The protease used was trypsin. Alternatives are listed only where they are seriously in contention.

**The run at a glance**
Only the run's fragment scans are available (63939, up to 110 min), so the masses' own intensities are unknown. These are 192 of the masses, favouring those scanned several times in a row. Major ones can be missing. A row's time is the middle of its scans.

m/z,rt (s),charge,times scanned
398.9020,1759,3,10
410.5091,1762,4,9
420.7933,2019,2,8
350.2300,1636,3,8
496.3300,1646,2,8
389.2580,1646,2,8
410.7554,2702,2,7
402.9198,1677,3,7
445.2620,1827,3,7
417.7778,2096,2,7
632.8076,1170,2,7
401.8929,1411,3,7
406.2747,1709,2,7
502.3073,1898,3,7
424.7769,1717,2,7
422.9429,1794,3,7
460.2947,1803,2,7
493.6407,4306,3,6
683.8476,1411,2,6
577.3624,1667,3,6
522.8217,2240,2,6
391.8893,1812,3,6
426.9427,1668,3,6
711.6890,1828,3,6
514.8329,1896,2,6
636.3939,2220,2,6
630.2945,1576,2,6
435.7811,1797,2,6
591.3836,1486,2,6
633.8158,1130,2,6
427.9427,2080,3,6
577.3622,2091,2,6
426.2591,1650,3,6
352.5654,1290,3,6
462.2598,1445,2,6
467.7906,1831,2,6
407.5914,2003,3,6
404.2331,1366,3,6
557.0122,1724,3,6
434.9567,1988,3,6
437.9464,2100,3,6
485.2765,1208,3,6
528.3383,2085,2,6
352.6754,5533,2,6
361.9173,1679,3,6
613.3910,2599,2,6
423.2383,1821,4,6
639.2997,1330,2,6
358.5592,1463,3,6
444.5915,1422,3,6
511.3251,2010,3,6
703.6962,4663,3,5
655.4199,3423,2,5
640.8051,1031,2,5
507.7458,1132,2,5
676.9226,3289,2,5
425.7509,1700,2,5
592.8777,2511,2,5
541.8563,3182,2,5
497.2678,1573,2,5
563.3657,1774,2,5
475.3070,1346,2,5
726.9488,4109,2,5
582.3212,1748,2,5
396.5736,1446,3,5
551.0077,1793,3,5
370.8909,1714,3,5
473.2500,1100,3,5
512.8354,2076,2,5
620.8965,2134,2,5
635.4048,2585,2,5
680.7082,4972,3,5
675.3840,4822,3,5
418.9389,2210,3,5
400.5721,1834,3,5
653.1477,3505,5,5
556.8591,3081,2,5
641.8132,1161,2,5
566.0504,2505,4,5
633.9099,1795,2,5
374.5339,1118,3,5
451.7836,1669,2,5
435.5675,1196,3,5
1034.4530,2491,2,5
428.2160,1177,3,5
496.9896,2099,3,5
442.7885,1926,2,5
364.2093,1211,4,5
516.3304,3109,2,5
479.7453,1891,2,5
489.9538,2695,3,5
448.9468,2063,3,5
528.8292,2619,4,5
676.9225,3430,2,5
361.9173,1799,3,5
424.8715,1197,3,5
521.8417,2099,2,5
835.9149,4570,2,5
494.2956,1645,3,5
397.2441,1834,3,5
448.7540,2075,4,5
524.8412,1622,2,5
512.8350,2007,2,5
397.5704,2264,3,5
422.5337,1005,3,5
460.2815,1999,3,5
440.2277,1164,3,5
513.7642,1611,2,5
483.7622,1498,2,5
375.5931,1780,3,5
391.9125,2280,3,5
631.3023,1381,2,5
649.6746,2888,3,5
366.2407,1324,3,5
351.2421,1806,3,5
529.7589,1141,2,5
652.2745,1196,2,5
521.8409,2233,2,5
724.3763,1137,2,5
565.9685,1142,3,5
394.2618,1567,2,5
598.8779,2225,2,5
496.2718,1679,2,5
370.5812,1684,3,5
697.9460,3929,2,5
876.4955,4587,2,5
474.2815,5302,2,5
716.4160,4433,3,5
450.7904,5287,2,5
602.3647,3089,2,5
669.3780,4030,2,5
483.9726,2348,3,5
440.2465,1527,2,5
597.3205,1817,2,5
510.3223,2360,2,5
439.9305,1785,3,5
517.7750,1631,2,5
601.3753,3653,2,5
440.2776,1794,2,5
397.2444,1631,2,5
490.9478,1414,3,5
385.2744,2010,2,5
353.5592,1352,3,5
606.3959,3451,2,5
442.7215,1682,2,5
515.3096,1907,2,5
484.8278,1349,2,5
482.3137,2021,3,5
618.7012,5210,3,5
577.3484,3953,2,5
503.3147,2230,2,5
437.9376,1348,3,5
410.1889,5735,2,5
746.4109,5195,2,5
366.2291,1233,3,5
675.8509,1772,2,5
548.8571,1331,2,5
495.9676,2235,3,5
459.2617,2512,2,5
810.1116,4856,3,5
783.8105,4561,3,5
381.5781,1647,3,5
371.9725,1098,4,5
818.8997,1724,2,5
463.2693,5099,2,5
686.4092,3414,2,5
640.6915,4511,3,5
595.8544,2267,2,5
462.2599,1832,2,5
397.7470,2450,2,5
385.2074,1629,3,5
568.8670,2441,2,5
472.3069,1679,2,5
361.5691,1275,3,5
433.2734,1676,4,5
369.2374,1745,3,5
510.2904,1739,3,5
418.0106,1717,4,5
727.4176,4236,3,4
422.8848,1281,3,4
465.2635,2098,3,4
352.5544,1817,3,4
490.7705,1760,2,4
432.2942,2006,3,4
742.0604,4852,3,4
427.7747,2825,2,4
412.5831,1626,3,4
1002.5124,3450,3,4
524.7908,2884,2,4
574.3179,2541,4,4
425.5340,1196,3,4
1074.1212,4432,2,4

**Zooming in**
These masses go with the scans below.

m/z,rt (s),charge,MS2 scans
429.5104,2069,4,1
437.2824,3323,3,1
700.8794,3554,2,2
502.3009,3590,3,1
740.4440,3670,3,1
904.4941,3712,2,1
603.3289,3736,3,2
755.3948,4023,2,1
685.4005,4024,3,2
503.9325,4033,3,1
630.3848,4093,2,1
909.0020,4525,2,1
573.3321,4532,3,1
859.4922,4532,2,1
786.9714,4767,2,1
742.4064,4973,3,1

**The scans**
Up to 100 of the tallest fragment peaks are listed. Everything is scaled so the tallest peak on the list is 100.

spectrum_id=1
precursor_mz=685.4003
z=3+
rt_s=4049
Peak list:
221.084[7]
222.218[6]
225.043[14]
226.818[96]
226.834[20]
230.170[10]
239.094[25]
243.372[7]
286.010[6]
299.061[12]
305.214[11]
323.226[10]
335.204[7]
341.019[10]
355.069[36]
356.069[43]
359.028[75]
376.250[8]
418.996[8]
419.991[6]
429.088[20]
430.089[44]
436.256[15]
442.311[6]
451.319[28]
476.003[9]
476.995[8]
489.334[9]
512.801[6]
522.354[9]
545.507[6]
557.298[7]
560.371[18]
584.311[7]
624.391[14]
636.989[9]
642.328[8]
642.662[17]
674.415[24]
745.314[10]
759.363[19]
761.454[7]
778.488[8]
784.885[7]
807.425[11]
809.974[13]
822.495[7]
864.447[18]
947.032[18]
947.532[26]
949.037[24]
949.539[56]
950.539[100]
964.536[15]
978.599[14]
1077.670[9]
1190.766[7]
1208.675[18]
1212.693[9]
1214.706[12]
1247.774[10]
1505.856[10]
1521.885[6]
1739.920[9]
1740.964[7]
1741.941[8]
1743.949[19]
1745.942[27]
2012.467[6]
Proposed peptide: [TMTpro]-MIEEGLVTVNGK[TMTpro]R 90%
Fragment annotation:
* 864.45 = b5+
* 436.26 = b1+
* 978.60 = y6+
* 624.39 = y9++
* 809.97 = y12++
* 305.21 = tag ion
* 807.43 = b4+
* 1505.86 = y11+
* 1247.77 = y9+
* 1077.67 = y7+
* 778.49 = y4+
* 761.45 = y4-NH3+
* 1190.77 = y8+

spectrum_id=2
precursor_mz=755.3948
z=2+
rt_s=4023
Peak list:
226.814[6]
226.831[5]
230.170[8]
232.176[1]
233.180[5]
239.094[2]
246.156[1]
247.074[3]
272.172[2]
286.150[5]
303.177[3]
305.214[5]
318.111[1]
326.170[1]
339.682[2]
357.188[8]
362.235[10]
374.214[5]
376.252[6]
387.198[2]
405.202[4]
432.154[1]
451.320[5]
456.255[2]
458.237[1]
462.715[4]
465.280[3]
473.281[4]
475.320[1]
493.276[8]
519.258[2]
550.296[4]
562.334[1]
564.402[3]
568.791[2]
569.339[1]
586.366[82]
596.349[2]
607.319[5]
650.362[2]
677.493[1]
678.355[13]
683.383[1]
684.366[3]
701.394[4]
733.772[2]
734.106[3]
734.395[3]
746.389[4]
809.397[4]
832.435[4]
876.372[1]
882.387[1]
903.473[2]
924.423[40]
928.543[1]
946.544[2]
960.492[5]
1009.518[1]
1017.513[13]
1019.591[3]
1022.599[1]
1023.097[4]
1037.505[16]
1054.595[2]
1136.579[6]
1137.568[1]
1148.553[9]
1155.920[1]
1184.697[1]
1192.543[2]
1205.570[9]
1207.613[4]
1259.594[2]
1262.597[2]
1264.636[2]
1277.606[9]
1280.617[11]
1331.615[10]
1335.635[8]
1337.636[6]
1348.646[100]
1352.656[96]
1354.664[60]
Proposed peptide: [TMTpro]-GMGGAMDLVAGAR 99%
Fragment annotation:
* 586.37 = y6+
* 924.42 = b7+
* 1037.51 = b8+
* 678.36 = b5+
* 1017.51 = y11+
* 362.24 = b1+
* 1148.55 = y12+
* 357.19 = y4-NH3+
* 493.28 = b2+
* 1136.58 = b9+
* 305.21 = tag ion
* 286.15 = y3-NH3+
* 374.21 = y4+
* 960.49 = y10+
* 607.32 = b4+
* 1207.61 = b10+
* 746.39 = precursor-H2O++
* 809.40 = b6+
* 473.28 = y5+
* 701.39 = y7+
* 550.30 = b3+
* 832.44 = y8+
* 303.18 = y3+
* 465.28 = a2+
* 684.37 = y7-NH3+
* 903.47 = y9+
* 1264.64 = b11+
* 456.26 = y5-NH3+
* 650.36 = a5+
* 318.11 = internal-AMD
* 1009.52 = a8+
* 683.38 = y7-H2O+
* 569.34 = y6-NH3+
* 246.16 = y2+

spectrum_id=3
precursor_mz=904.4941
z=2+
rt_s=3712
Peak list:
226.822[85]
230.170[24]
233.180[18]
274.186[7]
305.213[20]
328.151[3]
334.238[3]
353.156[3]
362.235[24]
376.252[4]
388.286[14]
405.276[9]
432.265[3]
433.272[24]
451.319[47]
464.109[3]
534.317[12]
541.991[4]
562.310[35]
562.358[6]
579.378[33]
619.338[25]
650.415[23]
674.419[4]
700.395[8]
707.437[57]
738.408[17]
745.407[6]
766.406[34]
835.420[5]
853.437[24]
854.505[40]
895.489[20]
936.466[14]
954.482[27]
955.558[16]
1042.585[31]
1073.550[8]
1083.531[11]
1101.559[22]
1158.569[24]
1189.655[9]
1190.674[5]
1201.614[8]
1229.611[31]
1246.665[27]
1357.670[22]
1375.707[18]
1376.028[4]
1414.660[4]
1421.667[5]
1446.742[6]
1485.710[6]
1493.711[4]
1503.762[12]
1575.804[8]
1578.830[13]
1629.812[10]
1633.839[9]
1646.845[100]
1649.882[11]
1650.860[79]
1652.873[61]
Proposed peptide: [TMTpro]-GAEGFSTFGAQK[TMTpro] 99%
Fragment annotation:
* 707.44 = y4+
* 451.32 = y1+
* 854.51 = y5+
* 562.31 = b3+
* 766.41 = b5+
* 579.38 = y2+
* 1042.59 = y7+
* 1229.61 = b10+
* 1246.67 = y9+
* 954.48 = b7+
* 619.34 = b4+
* 433.27 = b2+
* 853.44 = b6+
* 362.24 = b1+
* 1158.57 = b9+
* 650.42 = y3+
* 1101.56 = b8+
* 1357.67 = b11+
* 895.49 = precursor-H2O++
* 305.21 = tag ion
* 1375.71 = y10+
* 738.41 = a5+
* 955.56 = y6+
* 936.47 = b7-H2O+
* 534.32 = a3+
* 405.28 = a2+
* 1189.66 = y8+
* 1201.61 = a10+
* 1446.74 = y11+
* 835.42 = b6-H2O+
* 334.24 = a1+

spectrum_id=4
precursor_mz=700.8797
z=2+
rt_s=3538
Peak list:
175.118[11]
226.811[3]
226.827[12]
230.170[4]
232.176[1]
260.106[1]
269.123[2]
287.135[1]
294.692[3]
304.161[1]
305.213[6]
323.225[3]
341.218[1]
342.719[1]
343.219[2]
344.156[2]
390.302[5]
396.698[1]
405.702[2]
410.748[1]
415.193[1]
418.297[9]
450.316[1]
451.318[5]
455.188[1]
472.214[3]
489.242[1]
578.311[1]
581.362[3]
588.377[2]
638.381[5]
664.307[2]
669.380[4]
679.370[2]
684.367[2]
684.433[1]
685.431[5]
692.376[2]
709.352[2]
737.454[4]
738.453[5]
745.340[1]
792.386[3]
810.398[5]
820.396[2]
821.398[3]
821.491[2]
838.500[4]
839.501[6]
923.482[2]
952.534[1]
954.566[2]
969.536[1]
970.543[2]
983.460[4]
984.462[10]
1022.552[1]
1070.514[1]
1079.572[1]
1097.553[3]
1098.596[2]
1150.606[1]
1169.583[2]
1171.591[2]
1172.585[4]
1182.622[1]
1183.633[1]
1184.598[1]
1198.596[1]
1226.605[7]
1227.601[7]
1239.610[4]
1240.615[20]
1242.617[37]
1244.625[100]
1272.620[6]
Proposed peptide: [TMTpro]-LYGVTMQER 90%
Fragment annotation:
* 175.12 = y1+
* 418.30 = b1+
* 305.21 = tag ion
* 638.38 = b3+
* 390.30 = a1+
* 983.46 = y8+
* 737.45 = b4+
* 838.50 = b5+
* 581.36 = b2+
* 820.40 = y7+
* 664.31 = y5+
* 287.14 = y2-NH3+
* 415.19 = y3-NH3+
* 304.16 = y2+
* 969.54 = b6+

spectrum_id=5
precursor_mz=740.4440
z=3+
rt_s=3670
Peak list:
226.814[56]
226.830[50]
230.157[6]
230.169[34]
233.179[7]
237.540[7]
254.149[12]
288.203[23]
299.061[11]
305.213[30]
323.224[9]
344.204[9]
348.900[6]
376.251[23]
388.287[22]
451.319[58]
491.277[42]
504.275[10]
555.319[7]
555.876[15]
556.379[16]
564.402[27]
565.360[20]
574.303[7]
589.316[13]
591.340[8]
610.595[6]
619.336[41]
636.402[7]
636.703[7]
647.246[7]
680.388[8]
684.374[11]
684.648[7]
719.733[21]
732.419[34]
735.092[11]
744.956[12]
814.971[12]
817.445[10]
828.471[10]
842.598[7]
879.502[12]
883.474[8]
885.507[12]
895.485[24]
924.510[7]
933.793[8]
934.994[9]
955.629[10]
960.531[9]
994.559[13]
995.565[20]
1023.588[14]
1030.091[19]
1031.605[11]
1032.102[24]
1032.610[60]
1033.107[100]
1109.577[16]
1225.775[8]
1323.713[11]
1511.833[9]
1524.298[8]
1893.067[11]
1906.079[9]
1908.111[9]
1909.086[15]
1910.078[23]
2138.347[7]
Proposed peptide: [TMTpro]-ADQIYVDNK[TMTpro]IK[TMTpro] 99%
Fragment annotation:
* 451.32 = y1+
* 491.28 = b2+
* 619.34 = b3+
* 732.42 = b4+
* 305.21 = tag ion
* 564.40 = y2+
* 895.49 = b5+
* 376.25 = b1+
* 556.38 = y4++ iso1
* 1109.58 = b7+
* 555.88 = y4++
* 994.56 = b6+
* 828.47 = b9++
* 591.34 = a3+
* 1225.78 = y5+

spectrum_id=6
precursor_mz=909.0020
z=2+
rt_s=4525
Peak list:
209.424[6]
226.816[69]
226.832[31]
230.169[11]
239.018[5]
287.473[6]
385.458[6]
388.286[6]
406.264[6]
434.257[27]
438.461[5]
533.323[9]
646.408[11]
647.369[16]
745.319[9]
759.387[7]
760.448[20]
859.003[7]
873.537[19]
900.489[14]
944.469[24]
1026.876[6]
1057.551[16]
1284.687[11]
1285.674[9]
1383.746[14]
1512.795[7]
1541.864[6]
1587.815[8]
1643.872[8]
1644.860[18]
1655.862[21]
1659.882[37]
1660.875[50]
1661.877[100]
Proposed peptide: [TMTpro]-EVNLLGQNVNAWR 99%
Fragment annotation:
* 434.26 = b1+
* 944.47 = y8+
* 760.45 = b4+
* 873.54 = b5+
* 647.37 = b3+
* 1057.55 = y9+
* 900.49 = precursor-NH3++
* 1383.75 = y12+
* 1284.69 = y11+
* 533.32 = b2+
* 759.39 = y6+
* 406.26 = a1+

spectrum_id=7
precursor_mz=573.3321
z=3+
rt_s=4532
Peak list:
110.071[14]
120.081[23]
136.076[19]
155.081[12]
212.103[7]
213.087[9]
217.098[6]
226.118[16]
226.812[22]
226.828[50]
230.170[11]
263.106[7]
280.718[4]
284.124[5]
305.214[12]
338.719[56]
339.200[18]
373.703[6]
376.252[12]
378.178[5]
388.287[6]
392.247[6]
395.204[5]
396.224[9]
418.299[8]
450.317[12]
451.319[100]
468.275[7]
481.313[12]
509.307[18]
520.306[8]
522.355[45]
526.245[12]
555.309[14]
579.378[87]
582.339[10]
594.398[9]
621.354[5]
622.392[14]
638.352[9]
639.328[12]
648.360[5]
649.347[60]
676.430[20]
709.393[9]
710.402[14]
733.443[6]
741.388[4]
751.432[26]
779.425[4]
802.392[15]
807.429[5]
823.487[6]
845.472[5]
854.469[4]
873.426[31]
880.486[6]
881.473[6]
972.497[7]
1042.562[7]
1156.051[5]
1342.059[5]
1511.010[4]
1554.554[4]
Proposed peptide: LPQLGIEFSGPGAK[TMTpro] 99%
Fragment annotation:
* 451.32 = y1+
* 579.38 = y3+
* 338.72 = y4++
* 522.36 = y2+
* 751.43 = b7+
* 120.08 = immonium F
* 676.43 = y4+
* 509.31 = b5+
* 339.20 = b3+
* 226.12 = internal-PQ
* 622.39 = b6+
* 305.21 = tag ion
* 481.31 = a5+
* 155.08 = internal-GP
* 594.40 = a6+
* 638.35 = internal-PQLGIE
* 396.22 = internal-PQLG
* 212.10 = internal-GPG
* 1042.56 = b10+
* 880.49 = b8-H2O+
* 881.47 = b8-NH3+

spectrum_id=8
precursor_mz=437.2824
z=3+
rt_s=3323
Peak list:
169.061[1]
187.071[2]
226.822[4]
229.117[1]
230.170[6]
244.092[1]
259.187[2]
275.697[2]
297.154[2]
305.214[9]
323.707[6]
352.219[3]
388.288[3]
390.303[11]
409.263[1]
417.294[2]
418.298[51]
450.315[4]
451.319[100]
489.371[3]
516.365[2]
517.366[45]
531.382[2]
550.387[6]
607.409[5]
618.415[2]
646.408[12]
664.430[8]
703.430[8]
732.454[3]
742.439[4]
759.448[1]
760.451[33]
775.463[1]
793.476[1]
Proposed peptide: [TMTpro]-LVEGGVK[TMTpro] 60%; else [TMTpro]-IVEGGVK[TMTpro] 35%
These differ only by I and L, which have the same mass.
Fragment annotation, assuming the first:
* 451.32 = y1+
* 418.30 = b1+
* 517.37 = b2+
* 760.45 = b5+
* 646.41 = b3+
* 390.30 = a1+
* 305.21 = tag ion
* 703.43 = b4+
* 664.43 = y4+
* 550.39 = y2+
* 607.41 = y3+
* 742.44 = b5-H2O+
* 489.37 = a2+
* 732.45 = a5+
* 618.42 = a3+
* 275.70 = y2++
* 187.07 = internal-EG
* 169.06 = internal-EG-H2O
* 244.09 = internal-EGG
* 775.46 = y5-H2O+
* 229.12 = internal-VE
* 793.48 = y5+

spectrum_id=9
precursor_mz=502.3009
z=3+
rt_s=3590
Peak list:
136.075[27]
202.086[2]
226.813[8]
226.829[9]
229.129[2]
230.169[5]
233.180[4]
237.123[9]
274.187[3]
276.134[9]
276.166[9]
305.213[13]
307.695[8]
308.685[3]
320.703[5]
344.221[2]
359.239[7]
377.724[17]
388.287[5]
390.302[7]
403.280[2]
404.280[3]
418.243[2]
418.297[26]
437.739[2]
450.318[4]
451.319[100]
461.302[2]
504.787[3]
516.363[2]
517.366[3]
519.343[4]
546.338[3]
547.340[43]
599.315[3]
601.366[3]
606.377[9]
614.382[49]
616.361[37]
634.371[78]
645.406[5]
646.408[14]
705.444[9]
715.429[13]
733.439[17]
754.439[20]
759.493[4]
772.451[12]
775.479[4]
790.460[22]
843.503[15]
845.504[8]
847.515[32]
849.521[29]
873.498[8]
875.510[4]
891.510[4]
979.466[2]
Proposed peptide: [TMTpro]-LESVGTYK[TMTpro] 99%
Fragment annotation:
* 451.32 = y1+
* 634.37 = b3+
* 614.38 = y2+
* 547.34 = b2+
* 616.36 = b3-H2O+
* 136.08 = immonium Y
* 418.30 = b1+
* 790.46 = b5+
* 754.44 = y4-H2O+
* 377.72 = y4-H2O++
* 733.44 = b4+
* 715.43 = y3+
* 305.21 = tag ion
* 772.45 = y4+
* 606.38 = a3+
* 705.44 = a4+
* 307.70 = y2++
* 873.50 = b6-H2O+
* 390.30 = a1+
* 891.51 = b6+
* 519.34 = a2+

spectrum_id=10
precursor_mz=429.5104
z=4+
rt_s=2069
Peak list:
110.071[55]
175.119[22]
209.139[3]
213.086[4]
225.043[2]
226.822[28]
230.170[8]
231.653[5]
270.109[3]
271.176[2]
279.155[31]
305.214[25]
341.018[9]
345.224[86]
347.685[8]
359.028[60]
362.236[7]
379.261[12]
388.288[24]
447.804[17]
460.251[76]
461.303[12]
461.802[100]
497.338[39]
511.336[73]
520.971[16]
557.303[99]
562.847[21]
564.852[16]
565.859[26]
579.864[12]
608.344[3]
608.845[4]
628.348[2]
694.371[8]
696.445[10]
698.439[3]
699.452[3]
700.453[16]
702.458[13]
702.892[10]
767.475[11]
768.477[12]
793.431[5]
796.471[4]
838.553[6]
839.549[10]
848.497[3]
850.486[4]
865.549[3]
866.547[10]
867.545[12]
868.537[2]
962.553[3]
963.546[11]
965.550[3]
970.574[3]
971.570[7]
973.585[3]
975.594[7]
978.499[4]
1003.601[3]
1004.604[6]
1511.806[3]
Proposed peptide: [TMTpro]-GQK[TMTpro]VHPN[Deamidated]GIR 99%
Fragment annotation:
* 461.80 = b3++
* 557.30 = y5+
* 345.22 = y3+
* 460.25 = y4+
* 511.34 = b4++
* 110.07 = immonium H
* 279.16 = y5++
* 305.21 = tag ion
* 175.12 = y1+
* 579.86 = b5++
* 347.69 = y6++
* 362.24 = b1+
* 793.43 = y7+
* 213.09 = internal-PN[Deamidated]
* 270.11 = internal-PN[Deamidated]G
* 271.18 = y2-NH3+

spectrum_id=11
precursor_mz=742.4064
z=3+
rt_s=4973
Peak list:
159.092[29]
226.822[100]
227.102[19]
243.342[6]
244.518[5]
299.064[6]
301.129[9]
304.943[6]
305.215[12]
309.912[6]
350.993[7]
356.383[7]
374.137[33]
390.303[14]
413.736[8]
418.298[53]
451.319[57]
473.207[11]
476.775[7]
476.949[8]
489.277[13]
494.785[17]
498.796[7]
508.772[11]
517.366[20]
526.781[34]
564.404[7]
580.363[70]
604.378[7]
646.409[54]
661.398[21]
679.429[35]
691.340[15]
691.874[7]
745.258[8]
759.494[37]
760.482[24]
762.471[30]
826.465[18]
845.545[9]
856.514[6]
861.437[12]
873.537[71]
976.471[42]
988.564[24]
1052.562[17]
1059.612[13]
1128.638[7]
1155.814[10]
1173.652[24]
Proposed peptide: [TMTpro]-IVELNWNPEM[Oxidation]VEK[TMTpro] 99%
Fragment annotation:
* 873.54 = b5+
* 580.36 = y2+
* 451.32 = y1+
* 646.41 = b3+
* 418.30 = b1+
* 759.49 = b4+
* 679.43 = y3+
* 526.78 = y6++
* 374.14 = internal-PEM[Oxidation]
* 762.47 = y4-CH4SO+
* 159.09 = immonium W
* 1173.65 = b7+
* 988.56 = y6-CH4SO+
* 517.37 = b2+
* 227.10 = internal-PE
* 826.47 = y4+
* 494.79 = y6-CH4SO++
* 1052.56 = y6+
* 390.30 = a1+
* 1059.61 = b6+
* 305.22 = tag ion
* 473.21 = internal-PEM[Oxidation]V
* 845.55 = a5+
* 301.13 = internal-NW
* 413.74 = y4++
* 856.51 = b5-NH3+

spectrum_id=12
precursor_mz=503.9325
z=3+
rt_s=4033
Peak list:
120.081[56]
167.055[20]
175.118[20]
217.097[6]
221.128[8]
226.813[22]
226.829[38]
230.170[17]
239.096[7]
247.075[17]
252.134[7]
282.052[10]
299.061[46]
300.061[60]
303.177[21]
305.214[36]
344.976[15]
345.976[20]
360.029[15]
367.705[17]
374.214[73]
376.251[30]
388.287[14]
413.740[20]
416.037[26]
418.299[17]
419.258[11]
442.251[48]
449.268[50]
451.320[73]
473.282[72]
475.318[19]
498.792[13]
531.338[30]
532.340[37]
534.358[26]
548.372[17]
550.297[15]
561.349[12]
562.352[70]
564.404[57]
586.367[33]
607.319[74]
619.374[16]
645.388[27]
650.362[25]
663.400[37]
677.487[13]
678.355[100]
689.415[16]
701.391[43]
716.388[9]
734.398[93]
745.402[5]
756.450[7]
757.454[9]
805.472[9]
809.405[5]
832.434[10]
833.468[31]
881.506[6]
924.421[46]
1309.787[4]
The same neutral mass as scan 2, in a different charge state and at about the same time. Recurring here: scan 2's b5+, b7+, y3+, y4+, y5+, y6+, y7+ and y8+.
Proposed peptide: [TMTpro]-GMGGAMDLVAGAR 99%
Fragment annotation:
* 678.36 = b5+
* 607.32 = b4+
* 374.21 = y4+
* 473.28 = y5+
* 924.42 = b7+
* 701.39 = y7+
* 305.21 = tag ion
* 586.37 = y6+
* 650.36 = a5+
* 303.18 = y3+
* 175.12 = y1+
* 550.30 = b3+
* 832.43 = y8+

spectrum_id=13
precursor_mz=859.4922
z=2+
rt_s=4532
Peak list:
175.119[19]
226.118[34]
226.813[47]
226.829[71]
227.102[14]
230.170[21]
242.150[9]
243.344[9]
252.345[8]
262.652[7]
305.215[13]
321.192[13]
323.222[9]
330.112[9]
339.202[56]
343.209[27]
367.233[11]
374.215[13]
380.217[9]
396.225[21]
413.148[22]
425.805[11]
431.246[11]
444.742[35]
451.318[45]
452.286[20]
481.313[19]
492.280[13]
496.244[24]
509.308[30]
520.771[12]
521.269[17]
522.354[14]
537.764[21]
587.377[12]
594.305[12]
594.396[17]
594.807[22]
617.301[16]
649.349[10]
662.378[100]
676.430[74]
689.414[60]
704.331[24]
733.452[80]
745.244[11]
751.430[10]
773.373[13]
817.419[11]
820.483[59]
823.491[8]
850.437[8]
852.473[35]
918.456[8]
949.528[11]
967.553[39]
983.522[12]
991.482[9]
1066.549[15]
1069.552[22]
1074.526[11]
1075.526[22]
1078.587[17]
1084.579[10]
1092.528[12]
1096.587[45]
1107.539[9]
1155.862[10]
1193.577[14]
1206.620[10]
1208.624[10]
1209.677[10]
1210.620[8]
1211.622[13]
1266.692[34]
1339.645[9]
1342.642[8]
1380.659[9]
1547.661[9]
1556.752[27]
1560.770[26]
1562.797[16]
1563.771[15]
The same neutral mass as scan 7, in a different charge state and at about the same time. Recurring here: that scan's b3+, b5+, b7+, y1+, y2+ and y4+.
Proposed peptide: LPQLGIEFSGPGAK[TMTpro] 99%
Fragment annotation:
* 733.45 = y5+
* 676.43 = y4+
* 820.48 = y6+
* 339.20 = b3+
* 451.32 = y1+
* 1096.59 = y8+
* 967.55 = y7+
* 226.12 = internal-PGA
* 1266.69 = y10+
* 509.31 = b5+
* 396.23 = internal-PQLG
* 452.29 = b4+
* 481.31 = a5+
* 1078.59 = y8-H2O+
* 522.35 = y2+
* 321.19 = b3-H2O+
* 305.22 = tag ion
* 492.28 = b5-NH3+
* 1209.68 = y9+
* 751.43 = b7+

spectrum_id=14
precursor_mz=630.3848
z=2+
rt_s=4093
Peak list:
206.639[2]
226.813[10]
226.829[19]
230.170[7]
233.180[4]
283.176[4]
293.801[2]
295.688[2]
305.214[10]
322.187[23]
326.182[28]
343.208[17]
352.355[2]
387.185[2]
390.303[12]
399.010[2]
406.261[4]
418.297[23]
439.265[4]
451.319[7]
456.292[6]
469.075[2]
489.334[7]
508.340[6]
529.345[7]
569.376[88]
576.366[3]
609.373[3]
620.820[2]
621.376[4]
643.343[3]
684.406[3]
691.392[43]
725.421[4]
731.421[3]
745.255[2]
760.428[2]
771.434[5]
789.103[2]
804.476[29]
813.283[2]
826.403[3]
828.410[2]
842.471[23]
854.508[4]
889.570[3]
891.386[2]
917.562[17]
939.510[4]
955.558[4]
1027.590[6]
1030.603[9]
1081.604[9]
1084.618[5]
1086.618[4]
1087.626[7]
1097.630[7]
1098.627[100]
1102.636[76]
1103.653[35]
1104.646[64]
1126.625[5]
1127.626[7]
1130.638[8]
Proposed peptide: [TMTpro]-IASDLLPAR 99%
Fragment annotation:
* 569.38 = y5+
* 691.39 = b4+
* 804.48 = b5+
* 326.18 = y3-NH3+
* 842.47 = y8+
* 418.30 = b1+
* 917.56 = b6+
* 343.21 = y3+
* 390.30 = a1+
* 305.21 = tag ion
* 489.33 = b2+
* 456.29 = y4+
* 771.43 = y7+
* 621.38 = precursor-H2O++
* 439.27 = y4-NH3+
* 889.57 = a6+
* 684.41 = y6+
* 576.37 = b3+
* 387.19 = internal-ASDL

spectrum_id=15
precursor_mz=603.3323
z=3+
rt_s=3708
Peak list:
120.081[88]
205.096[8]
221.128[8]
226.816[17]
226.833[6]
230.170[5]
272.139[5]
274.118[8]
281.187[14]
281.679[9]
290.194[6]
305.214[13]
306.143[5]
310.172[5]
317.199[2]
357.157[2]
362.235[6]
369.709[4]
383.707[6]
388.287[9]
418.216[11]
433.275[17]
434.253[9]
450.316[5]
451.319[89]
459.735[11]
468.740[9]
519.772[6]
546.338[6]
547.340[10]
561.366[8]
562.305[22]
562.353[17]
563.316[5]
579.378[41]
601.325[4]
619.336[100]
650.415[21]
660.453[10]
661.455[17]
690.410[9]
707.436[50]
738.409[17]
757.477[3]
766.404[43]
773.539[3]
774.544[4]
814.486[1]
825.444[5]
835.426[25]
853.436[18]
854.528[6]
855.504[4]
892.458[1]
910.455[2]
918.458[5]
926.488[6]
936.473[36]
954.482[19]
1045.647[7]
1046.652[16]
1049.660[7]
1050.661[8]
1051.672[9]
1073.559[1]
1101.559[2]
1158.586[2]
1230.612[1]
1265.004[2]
Same neutral mass as scan 3, in a different charge state and at about the same time. The peaks in common include that scan's b5+, b6+, b7+, b8+, y1+, y2+, y3+ and y4+.
Proposed peptide: [TMTpro]-GAEGFSTFGAQK[TMTpro] 99%
Fragment annotation:
* 619.34 = b4+
* 451.32 = y1+
* 120.08 = immonium F
* 707.44 = y4+
* 766.40 = b5+
* 579.38 = y2+
* 936.47 = b7-H2O+
* 835.43 = b6-H2O+
* 650.42 = y3+
* 954.48 = b7+
* 853.44 = b6+
* 433.28 = b2+
* 738.41 = a5+
* 562.35 = y2-NH3+
* 305.21 = tag ion
* 690.41 = y4-NH3+
* 281.68 = y2-NH3++
* 205.10 = internal-GF
* 561.37 = y2-H2O+
* 290.19 = y2++
* 362.24 = b1+
* 926.49 = a7+
* 825.44 = a6+
* 306.14 = internal-TFG
* 601.33 = b4-H2O+
* 317.20 = y3-NH3++
* 1101.56 = b8+
* 1073.56 = a8+

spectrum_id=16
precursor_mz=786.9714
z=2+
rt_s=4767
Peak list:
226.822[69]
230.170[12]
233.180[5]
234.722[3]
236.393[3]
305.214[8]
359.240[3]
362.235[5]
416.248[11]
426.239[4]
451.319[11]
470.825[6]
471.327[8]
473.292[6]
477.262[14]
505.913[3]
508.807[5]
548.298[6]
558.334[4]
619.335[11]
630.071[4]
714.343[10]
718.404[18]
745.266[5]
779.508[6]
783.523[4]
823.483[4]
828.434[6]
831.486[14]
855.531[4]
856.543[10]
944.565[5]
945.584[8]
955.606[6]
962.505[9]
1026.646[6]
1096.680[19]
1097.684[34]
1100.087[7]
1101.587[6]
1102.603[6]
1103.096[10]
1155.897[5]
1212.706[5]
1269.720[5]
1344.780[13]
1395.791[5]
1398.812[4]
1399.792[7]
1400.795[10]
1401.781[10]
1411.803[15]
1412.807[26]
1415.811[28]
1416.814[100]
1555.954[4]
Proposed peptide: [TMTpro]-GDAAVLLAAQAIR 99%
Fragment annotation:
* 1096.68 = y11+
* 718.40 = b5+
* 831.49 = b6+
* 477.26 = b2+
* 619.34 = b4+
* 305.21 = tag ion
* 548.30 = b3+
* 944.57 = b7+
* 362.24 = b1+
* 1398.81 = b12+
* 855.53 = y8+
* 558.33 = y5+
* 359.24 = y3+

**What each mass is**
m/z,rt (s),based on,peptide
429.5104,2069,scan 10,[TMTpro]-GQK[TMTpro]VHPN[Deamidated]GIR
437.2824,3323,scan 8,[TMTpro]-LVEGGVK[TMTpro] (I or L uncertain)
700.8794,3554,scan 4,[TMTpro]-LYGVTMQER
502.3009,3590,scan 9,[TMTpro]-LESVGTYK[TMTpro]
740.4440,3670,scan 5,[TMTpro]-ADQIYVDNK[TMTpro]IK[TMTpro]
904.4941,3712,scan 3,[TMTpro]-GAEGFSTFGAQK[TMTpro]
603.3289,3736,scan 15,[TMTpro]-GAEGFSTFGAQK[TMTpro]
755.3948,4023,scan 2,[TMTpro]-GMGGAMDLVAGAR
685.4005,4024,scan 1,[TMTpro]-MIEEGLVTVNGK[TMTpro]R
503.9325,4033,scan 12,[TMTpro]-GMGGAMDLVAGAR
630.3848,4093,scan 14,[TMTpro]-IASDLLPAR
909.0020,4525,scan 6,[TMTpro]-EVNLLGQNVNAWR
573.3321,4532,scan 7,LPQLGIEFSGPGAK[TMTpro]
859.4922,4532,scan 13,LPQLGIEFSGPGAK[TMTpro]
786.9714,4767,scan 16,[TMTpro]-GDAAVLLAAQAIR
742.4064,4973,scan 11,[TMTpro]-IVELNWNPEM[Oxidation]VEK[TMTpro]